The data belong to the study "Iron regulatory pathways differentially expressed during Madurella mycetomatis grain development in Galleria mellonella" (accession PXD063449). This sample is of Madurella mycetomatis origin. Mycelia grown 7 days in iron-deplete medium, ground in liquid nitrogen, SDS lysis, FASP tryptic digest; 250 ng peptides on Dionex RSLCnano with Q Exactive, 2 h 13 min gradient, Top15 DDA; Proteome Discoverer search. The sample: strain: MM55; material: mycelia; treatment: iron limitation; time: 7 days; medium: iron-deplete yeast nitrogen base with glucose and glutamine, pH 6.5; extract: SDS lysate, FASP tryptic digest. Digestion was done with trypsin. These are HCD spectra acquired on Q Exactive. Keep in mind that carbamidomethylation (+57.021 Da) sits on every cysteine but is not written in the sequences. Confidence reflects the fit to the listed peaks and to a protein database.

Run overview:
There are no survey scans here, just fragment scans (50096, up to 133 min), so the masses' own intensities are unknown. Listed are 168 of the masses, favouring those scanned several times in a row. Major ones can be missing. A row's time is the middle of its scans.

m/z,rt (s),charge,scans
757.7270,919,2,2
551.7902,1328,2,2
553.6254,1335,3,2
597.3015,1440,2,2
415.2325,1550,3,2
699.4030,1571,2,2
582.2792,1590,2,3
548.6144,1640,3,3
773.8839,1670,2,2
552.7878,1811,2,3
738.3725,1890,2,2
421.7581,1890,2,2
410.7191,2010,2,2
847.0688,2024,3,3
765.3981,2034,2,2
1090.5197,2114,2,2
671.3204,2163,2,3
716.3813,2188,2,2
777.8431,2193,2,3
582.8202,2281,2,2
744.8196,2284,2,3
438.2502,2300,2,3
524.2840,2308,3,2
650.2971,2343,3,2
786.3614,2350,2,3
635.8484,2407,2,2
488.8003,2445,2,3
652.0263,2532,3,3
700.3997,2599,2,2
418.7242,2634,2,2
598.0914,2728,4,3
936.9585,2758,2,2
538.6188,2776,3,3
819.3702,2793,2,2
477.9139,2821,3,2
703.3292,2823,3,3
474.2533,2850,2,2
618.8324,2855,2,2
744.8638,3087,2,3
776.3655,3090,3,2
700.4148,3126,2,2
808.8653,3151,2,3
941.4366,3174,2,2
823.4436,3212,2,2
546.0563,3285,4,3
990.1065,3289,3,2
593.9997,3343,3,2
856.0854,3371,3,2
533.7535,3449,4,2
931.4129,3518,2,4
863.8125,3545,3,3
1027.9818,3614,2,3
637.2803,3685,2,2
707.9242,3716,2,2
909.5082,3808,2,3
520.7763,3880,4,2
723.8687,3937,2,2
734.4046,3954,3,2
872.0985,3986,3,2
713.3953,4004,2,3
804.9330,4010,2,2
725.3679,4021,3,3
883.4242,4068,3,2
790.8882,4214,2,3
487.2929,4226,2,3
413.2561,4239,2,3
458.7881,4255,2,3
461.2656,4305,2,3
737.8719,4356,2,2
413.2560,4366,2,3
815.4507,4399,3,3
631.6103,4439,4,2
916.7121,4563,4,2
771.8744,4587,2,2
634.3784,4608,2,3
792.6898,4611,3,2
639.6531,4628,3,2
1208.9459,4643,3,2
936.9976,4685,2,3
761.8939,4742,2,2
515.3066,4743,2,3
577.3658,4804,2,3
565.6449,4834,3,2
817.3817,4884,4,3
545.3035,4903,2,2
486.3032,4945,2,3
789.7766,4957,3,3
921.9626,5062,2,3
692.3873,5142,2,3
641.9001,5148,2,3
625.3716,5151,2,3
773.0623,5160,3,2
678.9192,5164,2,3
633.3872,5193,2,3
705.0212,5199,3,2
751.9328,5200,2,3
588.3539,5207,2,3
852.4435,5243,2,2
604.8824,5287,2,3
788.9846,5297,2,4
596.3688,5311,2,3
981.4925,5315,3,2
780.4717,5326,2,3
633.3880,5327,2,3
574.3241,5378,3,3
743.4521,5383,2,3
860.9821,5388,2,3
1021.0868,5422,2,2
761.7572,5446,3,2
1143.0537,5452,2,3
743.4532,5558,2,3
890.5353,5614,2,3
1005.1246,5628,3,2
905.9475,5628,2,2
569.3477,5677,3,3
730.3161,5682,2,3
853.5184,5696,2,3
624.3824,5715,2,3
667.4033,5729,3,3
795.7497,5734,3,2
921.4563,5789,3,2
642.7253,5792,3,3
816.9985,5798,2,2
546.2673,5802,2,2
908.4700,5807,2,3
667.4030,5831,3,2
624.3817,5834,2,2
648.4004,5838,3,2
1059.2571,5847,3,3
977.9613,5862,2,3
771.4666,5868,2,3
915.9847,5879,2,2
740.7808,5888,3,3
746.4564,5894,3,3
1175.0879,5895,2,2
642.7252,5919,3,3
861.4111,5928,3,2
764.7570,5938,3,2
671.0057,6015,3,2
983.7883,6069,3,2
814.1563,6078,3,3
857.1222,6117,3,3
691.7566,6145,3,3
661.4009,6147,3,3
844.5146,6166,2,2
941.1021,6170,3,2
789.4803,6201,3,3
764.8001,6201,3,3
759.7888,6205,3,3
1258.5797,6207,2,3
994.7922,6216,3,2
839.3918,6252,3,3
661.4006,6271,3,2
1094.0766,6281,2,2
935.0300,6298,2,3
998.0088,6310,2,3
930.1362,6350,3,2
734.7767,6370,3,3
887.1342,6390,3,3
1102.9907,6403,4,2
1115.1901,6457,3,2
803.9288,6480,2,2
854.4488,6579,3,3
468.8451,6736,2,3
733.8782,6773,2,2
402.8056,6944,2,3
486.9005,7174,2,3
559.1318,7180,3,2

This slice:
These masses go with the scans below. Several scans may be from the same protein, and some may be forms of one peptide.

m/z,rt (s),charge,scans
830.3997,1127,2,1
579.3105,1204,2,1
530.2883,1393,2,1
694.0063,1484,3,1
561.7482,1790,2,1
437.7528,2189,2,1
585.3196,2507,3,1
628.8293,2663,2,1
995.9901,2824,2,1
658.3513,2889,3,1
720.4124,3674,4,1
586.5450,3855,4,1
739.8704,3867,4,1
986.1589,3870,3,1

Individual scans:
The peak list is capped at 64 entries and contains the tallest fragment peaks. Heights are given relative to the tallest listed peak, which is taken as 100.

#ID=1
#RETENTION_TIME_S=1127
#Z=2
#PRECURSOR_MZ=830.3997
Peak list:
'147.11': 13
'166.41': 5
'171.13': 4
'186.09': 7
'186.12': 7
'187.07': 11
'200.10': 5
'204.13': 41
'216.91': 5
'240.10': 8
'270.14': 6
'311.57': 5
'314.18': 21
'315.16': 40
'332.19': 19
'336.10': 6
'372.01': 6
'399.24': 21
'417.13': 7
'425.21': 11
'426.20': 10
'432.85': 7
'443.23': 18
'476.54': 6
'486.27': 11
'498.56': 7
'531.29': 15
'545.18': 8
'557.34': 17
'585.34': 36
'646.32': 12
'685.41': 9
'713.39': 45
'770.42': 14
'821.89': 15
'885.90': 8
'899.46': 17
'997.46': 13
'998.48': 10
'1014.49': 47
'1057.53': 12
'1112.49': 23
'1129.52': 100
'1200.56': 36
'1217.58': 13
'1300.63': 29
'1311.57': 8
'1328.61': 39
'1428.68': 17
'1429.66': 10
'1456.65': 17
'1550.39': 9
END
Peptide: RLESVQGEDDAQQGK
Est. probability: 99%
Other candidates: none
Source protein: NASP-related protein sim3 (MMYC01_202232, A0A175WAD2)
Interpreted peaks:
1129.52	b10
1014.49	b9
713.39	b6
204.13	y2
315.16	y3-NH3
1328.61	b12
585.34	b5
1200.56	b11
1112.49	b10-NH3
399.24	b3
314.18	y3-H2O
332.19	y3
443.23	y4-NH3
899.46	b8
1428.68	a13
557.34	a5
1456.65	b13
531.29	y5
821.89	p-NH3^2
770.42	b7
997.46	b9-NH3
147.11	y1
646.32	y6
486.27	b4
187.07	internal-GE
1311.57	b12-NH3
186.09	internal-QG
186.12	y2-H2O
417.13	internal-GEDD
200.10	internal-AQ

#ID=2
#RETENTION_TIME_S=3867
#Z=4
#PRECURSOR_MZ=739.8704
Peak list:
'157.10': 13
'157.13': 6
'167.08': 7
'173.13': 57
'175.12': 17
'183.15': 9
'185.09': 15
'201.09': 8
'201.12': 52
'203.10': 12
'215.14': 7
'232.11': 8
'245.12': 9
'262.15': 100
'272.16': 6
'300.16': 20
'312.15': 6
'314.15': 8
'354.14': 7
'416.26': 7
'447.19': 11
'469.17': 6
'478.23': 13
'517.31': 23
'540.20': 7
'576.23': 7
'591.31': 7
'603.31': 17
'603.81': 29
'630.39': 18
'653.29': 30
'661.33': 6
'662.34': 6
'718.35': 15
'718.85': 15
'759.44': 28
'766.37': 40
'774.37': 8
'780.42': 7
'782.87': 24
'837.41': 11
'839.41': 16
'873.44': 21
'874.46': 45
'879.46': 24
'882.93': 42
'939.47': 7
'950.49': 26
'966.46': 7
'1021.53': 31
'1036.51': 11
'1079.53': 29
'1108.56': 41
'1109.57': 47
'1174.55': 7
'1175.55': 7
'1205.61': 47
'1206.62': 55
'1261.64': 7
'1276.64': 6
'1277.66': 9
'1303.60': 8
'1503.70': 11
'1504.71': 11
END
Peptide: LADTHDLLAEISLENERYPNAITDSR
Est. probability: 99%
Other candidates: none
Source protein: NASP-related protein sim3 (MMYC01_202232, A0A175WAD2)
Interpreted peaks:
262.15	y2
882.93	b16^2
766.37	b7
653.29	b6
1079.53	b10
950.49	b9
782.87	y13^2
879.46	b8
873.44	y8
300.16	b3
175.12	y1
839.41	y14^2
718.85	y12^2 iso1
718.35	y12^2
478.23	y4
1036.51	y9
245.12	y2-NH3
774.37	y13-NH3^2
201.09	internal-AE
354.14	internal-DTH
1261.64	b12-H2O
215.14	internal-IT
591.31	y5
939.47	y16^2
157.13	a2
469.17	internal-DTHD
272.16	a3
661.33	y11^2
Looks chimeric with: SLAPSFDEITAAVR [z=2] - b2 201.12, y4 416.26, y5 517.31, b6 603.31, y6 630.39, y7 759.44, y9 1021.53, y10 1108.56, y11 1205.61, y12 1276.64

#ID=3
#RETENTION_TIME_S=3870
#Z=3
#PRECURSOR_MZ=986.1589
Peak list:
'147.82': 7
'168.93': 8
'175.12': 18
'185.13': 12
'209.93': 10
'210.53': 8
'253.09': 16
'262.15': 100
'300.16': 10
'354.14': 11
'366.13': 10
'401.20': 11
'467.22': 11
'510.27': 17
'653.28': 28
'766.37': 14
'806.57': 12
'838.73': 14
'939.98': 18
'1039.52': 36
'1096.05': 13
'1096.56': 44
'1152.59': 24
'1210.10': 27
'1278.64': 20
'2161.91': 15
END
The same neutral mass as scan 2, at another charge and at about the same time. Shared peaks include that scan's b3, b6, b7, y1 and y2.
Peptide: LADTHDLLAEISLENERYPNAITDSR
Est. probability: 90%
Other candidates: none
Source protein: NASP-related protein sim3 (MMYC01_202232, A0A175WAD2)
Interpreted peaks:
262.15	y2
1039.52	y18^2
653.28	b6
1210.10	y21^2
1152.59	y20^2
1278.64	y22^2
175.12	y1
253.09	internal-HD
766.37	b7
1096.05	y19^2
185.13	b2
354.14	internal-DTH
401.20	b4
467.22	internal-THDL
300.16	b3

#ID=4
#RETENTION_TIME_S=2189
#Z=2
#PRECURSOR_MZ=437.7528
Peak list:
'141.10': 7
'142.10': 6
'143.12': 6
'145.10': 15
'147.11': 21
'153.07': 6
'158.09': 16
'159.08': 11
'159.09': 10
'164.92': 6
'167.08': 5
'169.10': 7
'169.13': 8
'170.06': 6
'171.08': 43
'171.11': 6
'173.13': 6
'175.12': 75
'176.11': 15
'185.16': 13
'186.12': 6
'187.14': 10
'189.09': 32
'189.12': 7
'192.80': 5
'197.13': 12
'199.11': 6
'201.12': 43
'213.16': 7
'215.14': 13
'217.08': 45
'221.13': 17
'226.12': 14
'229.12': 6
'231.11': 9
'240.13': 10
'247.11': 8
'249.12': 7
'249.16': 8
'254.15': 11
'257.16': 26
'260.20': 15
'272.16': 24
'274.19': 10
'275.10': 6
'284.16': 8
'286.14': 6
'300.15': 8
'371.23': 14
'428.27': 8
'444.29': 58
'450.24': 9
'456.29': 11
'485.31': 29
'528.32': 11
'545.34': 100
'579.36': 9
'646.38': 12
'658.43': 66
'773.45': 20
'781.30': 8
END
Peptide: TDLTGLVR
Est. probability: 99%
Other candidates: none
Source protein: NASP-related protein sim3 (MMYC01_202232, A0A175WAD2)
Interpreted peaks:
545.34	y5
175.12	y1
658.43	y6
444.29	y4
217.08	b2
189.09	a2
257.16	y2-NH3
272.16	internal-LTG
773.45	y7
158.09	y1-NH3
371.23	internal-TGLV
215.14	internal-LT
185.16	internal-LV-CO
197.13	internal-LT-H2O
254.15	internal-LTG-H2O
159.08	internal-TG
187.14	internal-LT-CO
274.19	y2
213.16	internal-LV
143.12	internal-GL-CO
171.11	internal-GL

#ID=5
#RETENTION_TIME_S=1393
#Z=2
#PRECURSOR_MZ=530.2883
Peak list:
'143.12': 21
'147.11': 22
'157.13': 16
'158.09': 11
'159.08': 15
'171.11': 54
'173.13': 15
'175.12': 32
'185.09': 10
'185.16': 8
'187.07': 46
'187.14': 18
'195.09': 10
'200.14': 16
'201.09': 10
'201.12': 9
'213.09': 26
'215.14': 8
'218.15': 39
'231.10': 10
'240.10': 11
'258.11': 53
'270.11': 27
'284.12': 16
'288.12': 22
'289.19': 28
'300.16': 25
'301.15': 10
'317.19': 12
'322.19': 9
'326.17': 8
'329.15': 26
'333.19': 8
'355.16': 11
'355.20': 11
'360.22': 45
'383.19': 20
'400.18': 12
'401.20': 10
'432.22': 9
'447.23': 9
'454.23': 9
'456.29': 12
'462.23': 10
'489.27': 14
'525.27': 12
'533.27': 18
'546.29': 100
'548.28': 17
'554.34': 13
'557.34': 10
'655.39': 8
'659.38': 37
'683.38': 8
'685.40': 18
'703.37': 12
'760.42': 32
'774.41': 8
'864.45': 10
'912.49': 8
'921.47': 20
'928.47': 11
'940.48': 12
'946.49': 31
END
Peptide: LGETIGEAAAK
Est. probability: 99%
Other candidates: none
Source protein: NASP-related protein sim3 (MMYC01_202232, A0A175WAD2)
Interpreted peaks:
546.29	y6
171.11	b2
258.11	internal-GEA
187.07	internal-GE
360.22	y4
218.15	y2
659.38	y7
760.42	y8
946.49	y10
289.19	y3
270.11	internal-GET-H2O
213.09	internal-ET-H2O
329.15	internal-GEAA
300.16	b3
147.11	y1
288.12	internal-GET
143.12	a2
383.19	b4-H2O
187.14	internal-TI-CO
200.14	y2-H2O
159.08	internal-GE-CO
489.27	y5
928.47	y10-H2O
240.10	internal-GEA-H2O
401.20	b4
231.10	internal-ET
201.09	internal-EA
201.12	y2-NH3
215.14	internal-TI

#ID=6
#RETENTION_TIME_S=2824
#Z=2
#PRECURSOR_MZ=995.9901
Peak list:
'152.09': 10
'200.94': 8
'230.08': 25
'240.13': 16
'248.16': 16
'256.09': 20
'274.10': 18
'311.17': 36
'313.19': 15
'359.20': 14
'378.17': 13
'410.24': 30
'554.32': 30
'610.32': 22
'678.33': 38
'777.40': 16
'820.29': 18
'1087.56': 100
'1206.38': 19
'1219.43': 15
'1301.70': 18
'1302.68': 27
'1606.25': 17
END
Peptide: NDSGESVTLPAAAVAETETK as its M+1 isotope
Est. probability: 90%
Other candidates: none
Source protein: NASP-related protein sim3 (MMYC01_202232, A0A175WAD2)
Interpreted peaks:
1087.56	y11
678.33	y6
311.17	internal-PAAA
410.24	internal-PAAAV
230.08	b2
256.09	internal-SGE-H2O
1301.70	y13
274.10	internal-SGE
240.13	internal-PAA
248.16	y2
777.40	y7
313.19	internal-AAAV
359.20	y3-H2O

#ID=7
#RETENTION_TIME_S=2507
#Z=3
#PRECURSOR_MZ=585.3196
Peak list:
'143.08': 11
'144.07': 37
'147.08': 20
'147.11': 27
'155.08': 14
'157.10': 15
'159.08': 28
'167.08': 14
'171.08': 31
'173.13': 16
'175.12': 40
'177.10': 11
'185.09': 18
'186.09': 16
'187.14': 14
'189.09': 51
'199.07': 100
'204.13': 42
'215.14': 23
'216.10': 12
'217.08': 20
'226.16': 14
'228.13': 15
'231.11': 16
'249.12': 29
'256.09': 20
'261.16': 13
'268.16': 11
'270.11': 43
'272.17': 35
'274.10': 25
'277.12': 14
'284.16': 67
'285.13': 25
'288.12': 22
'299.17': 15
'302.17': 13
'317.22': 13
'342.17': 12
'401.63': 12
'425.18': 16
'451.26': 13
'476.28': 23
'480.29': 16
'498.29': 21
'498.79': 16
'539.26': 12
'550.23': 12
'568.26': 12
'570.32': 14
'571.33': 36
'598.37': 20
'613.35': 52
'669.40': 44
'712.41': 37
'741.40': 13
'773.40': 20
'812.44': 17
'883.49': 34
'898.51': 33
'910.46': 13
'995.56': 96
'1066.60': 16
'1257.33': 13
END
Peptide: STLLASDAPSVVHTISR
Est. probability: 99%
Other candidates: none
Source protein: Protein FMP52, mitochondrial (MMYC01_206412, A0A175W0S2)
Interpreted peaks:
995.56	y9
284.16	b3-H2O
613.35	y5
189.09	b2
175.12	y1
712.41	y6
898.51	y8
171.08	b2-H2O
274.10	internal-ASD
476.28	y4
498.29	y9^2
256.09	internal-ASD-H2O
1066.60	y10
302.17	b3

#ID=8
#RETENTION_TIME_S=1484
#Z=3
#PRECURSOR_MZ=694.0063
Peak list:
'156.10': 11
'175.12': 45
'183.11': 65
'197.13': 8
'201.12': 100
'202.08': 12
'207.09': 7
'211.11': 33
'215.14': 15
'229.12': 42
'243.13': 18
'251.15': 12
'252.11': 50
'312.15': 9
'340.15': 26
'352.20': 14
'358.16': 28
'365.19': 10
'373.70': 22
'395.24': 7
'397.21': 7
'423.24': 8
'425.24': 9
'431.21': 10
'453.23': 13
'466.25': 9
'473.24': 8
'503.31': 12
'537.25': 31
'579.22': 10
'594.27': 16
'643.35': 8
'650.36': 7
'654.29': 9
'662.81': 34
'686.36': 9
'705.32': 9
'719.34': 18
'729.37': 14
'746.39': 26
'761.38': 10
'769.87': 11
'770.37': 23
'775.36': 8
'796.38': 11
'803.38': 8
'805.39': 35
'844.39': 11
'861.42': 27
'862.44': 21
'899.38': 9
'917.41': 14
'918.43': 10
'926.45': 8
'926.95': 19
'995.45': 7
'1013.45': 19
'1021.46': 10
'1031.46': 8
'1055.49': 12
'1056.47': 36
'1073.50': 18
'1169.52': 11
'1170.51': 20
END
Peptide: EVELATLHNPDDNEATRR
Est. probability: 99%
Other candidates: none
Source protein: NASP-related protein sim3 (MMYC01_202232, A0A175WAD2)
Interpreted peaks:
201.12	a2
252.11	internal-HN
175.12	y1
229.12	b2
1056.47	y9-NH3
805.39	y14^2
662.81	y11^2
211.11	b2-H2O
537.25	y9^2
358.16	b3
861.42	y7
340.15	b3-H2O
746.39	y6
373.70	y6^2
1170.51	y10-NH3
719.34	y12^2
1073.50	y9
243.13	internal-EL
594.27	y10^2
215.14	internal-TL
352.20	internal-TLH
729.37	y6-NH3
453.23	b4-H2O
503.31	y4
1055.49	y9-H2O
251.15	internal-LH
844.39	y7-NH3
769.87	y13^2
1169.52	y10-H2O
796.38	y14-H2O^2
431.21	y7^2
365.19	y6-NH3^2
654.29	y11-NH3^2
926.45	y16^2
423.24	internal-ATLH
197.13	internal-TL-H2O

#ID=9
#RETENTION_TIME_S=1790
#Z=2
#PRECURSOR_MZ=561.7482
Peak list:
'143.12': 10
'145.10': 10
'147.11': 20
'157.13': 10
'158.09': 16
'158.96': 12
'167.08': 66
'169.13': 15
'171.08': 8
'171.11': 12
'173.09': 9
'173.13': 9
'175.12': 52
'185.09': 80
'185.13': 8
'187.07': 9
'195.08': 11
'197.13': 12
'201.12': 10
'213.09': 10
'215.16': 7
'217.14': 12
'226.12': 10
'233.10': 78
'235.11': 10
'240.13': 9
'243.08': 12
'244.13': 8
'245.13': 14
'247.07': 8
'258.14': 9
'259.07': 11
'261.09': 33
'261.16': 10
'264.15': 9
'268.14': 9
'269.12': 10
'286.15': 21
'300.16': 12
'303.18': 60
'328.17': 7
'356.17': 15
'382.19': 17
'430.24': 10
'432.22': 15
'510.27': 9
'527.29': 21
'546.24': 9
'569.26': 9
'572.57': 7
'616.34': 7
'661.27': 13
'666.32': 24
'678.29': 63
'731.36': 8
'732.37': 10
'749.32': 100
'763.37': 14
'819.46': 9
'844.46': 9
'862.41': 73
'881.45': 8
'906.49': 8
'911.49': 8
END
Peptide: EMLADMEQR
Est. probability: 99%
Other candidates: none
Source protein: NASP-related protein sim3 (MMYC01_202232, A0A175WAD2)
Interpreted peaks:
749.32	y6
233.10	a2
862.41	y7
678.29	y5
303.18	y2
175.12	y1
261.09	b2
286.15	y2-NH3
158.09	y1-NH3
356.17	b3-H2O
432.22	y3
661.27	y5-NH3
300.16	internal-LAD
243.08	b2-H2O
157.13	internal-LA-CO
546.24	y4-NH3
187.07	internal-AD
185.13	internal-LA
247.07	internal-DM

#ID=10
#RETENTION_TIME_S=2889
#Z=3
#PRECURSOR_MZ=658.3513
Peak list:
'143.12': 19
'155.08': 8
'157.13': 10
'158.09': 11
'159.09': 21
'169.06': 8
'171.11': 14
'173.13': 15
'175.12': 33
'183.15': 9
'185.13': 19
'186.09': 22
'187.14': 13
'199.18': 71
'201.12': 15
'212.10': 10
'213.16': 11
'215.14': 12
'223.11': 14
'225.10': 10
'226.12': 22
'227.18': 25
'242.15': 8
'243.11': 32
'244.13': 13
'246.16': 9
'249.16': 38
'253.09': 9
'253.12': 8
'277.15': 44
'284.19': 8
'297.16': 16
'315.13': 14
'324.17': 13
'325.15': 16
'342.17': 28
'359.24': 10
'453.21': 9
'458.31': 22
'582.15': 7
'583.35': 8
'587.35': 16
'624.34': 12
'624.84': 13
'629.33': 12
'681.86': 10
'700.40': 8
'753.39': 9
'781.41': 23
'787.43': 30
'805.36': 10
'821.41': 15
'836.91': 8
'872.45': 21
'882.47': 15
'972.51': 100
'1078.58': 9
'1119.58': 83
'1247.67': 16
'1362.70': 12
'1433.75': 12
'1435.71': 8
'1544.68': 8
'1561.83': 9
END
Peptide: LLGQGAADKFGQEAEVIAR
Est. probability: 99%
Other candidates: none
Source protein: Protein FMP52, mitochondrial (MMYC01_206412, A0A175W0S2)
Interpreted peaks:
972.51	y9
1119.58	y10
199.18	a2
175.12	y1
243.11	internal-GQG
787.43	y7
227.18	b2
781.41	y15^2
458.31	y4
186.09	internal-GQ
143.12	internal-LG-CO
185.13	internal-IA
587.35	y5
1247.67	y11
315.13	internal-GQE
171.11	internal-LG
244.13	internal-DK
624.84	y11^2 iso1
624.34	y11^2
1362.70	y12
1433.75	y13
158.09	y1-NH3
213.16	internal-VI
359.24	y3
157.13	internal-IA-CO
681.86	y12^2
246.16	y2
284.19	b3
836.91	y16-NH3^2

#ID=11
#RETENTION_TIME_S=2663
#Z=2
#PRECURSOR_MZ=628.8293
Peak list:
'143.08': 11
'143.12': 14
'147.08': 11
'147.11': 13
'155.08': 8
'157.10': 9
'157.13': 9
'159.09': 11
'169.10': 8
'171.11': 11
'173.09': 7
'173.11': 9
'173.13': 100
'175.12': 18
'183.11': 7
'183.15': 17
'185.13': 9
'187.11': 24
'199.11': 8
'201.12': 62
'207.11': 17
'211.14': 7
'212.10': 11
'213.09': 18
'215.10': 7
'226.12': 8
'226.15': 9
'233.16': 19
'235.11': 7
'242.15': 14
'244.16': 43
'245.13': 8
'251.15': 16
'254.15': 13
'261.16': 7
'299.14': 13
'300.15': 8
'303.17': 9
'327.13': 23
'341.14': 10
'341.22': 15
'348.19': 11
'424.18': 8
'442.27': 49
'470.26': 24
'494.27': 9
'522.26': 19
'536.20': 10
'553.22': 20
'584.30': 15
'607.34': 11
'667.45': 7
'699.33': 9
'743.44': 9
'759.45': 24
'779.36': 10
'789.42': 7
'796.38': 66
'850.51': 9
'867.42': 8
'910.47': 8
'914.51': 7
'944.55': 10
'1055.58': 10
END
Peptide: SIFLPDNPEPK
Est. probability: 99%
Other candidates: none
Source protein: ADP-ribosylation factor-like protein 3 (MMYC01_203120, A0A175W7L5)
Interpreted peaks:
173.13	a2
796.38	y7
201.12	b2
244.16	y2
470.26	y4
327.13	internal-PDN
553.22	internal-PDNPE
584.30	y5
147.11	y1
348.19	b3
779.36	y7-NH3
341.14	internal-NPE
226.15	y2-H2O
699.33	y6
424.18	internal-PDNP
867.42	b8-NH3
183.11	b2-H2O

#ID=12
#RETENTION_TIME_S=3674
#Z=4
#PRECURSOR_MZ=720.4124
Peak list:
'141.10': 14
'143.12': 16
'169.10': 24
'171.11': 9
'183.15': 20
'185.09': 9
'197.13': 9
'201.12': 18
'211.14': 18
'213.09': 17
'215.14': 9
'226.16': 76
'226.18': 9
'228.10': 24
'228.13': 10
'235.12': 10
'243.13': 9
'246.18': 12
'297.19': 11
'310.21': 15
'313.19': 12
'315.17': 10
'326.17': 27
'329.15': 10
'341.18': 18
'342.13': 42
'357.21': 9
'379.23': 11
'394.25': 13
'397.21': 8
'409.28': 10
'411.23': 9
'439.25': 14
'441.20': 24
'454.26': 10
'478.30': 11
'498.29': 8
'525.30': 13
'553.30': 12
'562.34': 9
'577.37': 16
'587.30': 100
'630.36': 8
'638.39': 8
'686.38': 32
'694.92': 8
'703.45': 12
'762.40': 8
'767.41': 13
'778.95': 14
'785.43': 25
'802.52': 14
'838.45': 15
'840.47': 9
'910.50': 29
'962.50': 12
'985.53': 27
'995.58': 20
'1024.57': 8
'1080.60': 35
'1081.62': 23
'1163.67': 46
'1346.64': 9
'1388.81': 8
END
Peptide: KAPLDLNSALGIEPAPKPAPIVVPDEVK
Est. probability: 90%
Other candidates: none
Source protein: NASP-related protein sim3 (MMYC01_202232, A0A175WAD2)
Interpreted peaks:
587.30	y5
1163.67	y11
342.13	internal-PDE
1080.60	b11
686.38	y6
910.50	b9
326.17	internal-PLD
785.43	y7
441.20	internal-VPDE
995.58	y9
577.37	internal-PAPIVV
310.21	internal-PIV
778.95	y15^2
439.25	internal-PLDL
525.30	b5
394.25	internal-PAPK
246.18	y2
553.30	internal-PLDLN
379.23	internal-PAPI
478.30	internal-PAPIV
297.19	b3
315.17	internal-LNS
409.28	internal-PIVV
411.23	b8-H2O^2
357.21	y3-H2O
197.13	b4-NH3^2
562.34	internal-PAPKPA
694.92	y13^2
498.29	y9^2
397.21	internal-APLD
1388.81	y13
638.39	b6

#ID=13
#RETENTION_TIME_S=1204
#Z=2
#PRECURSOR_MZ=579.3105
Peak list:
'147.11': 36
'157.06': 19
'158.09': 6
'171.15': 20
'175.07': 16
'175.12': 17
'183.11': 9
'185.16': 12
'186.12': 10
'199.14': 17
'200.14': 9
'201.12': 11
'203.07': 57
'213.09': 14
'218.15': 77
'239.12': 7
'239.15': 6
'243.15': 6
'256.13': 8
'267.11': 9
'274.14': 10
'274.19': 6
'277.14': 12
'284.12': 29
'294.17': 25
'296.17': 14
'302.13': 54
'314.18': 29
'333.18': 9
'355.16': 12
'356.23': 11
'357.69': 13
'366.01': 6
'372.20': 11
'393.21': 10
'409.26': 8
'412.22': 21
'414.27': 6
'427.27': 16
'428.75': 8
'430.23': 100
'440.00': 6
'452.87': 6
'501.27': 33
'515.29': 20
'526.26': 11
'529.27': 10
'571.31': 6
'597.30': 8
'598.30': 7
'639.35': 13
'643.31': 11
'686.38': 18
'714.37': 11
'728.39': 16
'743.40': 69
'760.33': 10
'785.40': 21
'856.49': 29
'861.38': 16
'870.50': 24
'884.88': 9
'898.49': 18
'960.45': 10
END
Peptide: SDVLGGKAPDAK
Est. probability: 99%
Other candidates: none
Source protein: NASP-related protein sim3 (MMYC01_202232, A0A175WAD2)
Interpreted peaks:
430.23	y4
218.15	y2
743.40	y8
203.07	b2
302.13	b3
147.11	y1
501.27	y5
284.12	b3-H2O
314.18	internal-GGKA
856.49	y9
412.22	y4-H2O
686.38	y7
175.07	a2
728.39	b8
213.09	internal-PD
639.35	b7-H2O
355.16	internal-APDA
372.20	y8^2
201.12	y2-NH3
356.23	internal-LGGK
186.12	internal-GK
274.14	a3
200.14	y2-H2O
333.18	y3
428.75	y9^2
243.15	internal-GGK

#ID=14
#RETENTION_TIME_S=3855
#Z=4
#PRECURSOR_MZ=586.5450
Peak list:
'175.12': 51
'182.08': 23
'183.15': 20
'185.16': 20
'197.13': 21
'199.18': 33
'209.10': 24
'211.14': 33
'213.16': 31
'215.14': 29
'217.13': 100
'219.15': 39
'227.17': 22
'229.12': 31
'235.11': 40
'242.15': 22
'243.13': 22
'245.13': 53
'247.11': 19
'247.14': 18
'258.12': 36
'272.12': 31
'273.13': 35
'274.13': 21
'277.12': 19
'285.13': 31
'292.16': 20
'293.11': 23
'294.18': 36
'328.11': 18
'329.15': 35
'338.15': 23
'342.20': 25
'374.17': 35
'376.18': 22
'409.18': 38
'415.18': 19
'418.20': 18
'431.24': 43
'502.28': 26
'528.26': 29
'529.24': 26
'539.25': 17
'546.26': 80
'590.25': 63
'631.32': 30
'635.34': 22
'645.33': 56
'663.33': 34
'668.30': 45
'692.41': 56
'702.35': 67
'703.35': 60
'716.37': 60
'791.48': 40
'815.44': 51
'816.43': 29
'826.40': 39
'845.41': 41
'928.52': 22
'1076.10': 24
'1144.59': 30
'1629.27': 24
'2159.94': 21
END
Peptide: YKEELYPFESEIIAEAHFK
Est. probability: 99%
Other candidates: none
Source protein: NASP-related protein sim3 (MMYC01_202232, A0A175WAD2)
Interpreted peaks:
702.35	y6
590.25	internal-PFESE
645.33	b5-H2O
815.44	y7
431.24	y3
826.40	b6
409.18	internal-AEAH
294.18	y2
374.17	internal-PFE
663.33	b5
272.12	internal-AEA
631.32	y5
1144.59	y10
502.28	y4
338.15	internal-EAH
928.52	y8
635.34	a5
243.13	y4-NH3^2
292.16	b2

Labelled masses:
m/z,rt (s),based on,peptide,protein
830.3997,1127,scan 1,RLESVQGEDDAQQGK,NASP-related protein sim3 (A0A175WAD2)
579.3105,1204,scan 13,SDVLGGKAPDAK,NASP-related protein sim3 (A0A175WAD2)
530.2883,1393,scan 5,LGETIGEAAAK,NASP-related protein sim3 (A0A175WAD2)
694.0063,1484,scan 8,EVELATLHNPDDNEATRR,NASP-related protein sim3 (A0A175WAD2)
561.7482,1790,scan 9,EMLADMEQR,NASP-related protein sim3 (A0A175WAD2)
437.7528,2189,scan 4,TDLTGLVR,NASP-related protein sim3 (A0A175WAD2)
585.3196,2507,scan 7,STLLASDAPSVVHTISR,"Protein FMP52, mitochondrial (A0A175W0S2)"
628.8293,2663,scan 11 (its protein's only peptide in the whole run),SIFLPDNPEPK,ADP-ribosylation factor-like protein 3 (A0A175W7L5) (rests on one peptide)
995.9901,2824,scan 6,NDSGESVTLPAAAVAETETK as its M+1 isotope,NASP-related protein sim3 (A0A175WAD2)
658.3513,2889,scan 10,LLGQGAADKFGQEAEVIAR,"Protein FMP52, mitochondrial (A0A175W0S2)"
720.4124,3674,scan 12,KAPLDLNSALGIEPAPKPAPIVVPDEVK,NASP-related protein sim3 (A0A175WAD2)
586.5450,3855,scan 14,YKEELYPFESEIIAEAHFK,NASP-related protein sim3 (A0A175WAD2)
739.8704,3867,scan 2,LADTHDLLAEISLENERYPNAITDSR,NASP-related protein sim3 (A0A175WAD2)
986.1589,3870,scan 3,LADTHDLLAEISLENERYPNAITDSR,NASP-related protein sim3 (A0A175WAD2)

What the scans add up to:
- Scans 1, 2, 3, 4, 5, 6, 8, 9, 12, 13 and 14: 10 peptides of NASP-related protein sim3 (MMYC01_202232, A0A175WAD2). These scans cover residues 89-100, 125-155, 225-239, 259-284, 289-307, 359-376, 383-391, 397-424 and 428-435 of its 464 residues.
- Scans 7 and 10: 2 peptides of Protein FMP52, mitochondrial (MMYC01_206412, A0A175W0S2). These scans cover residues 19-35 and 179-197 of its 233 residues.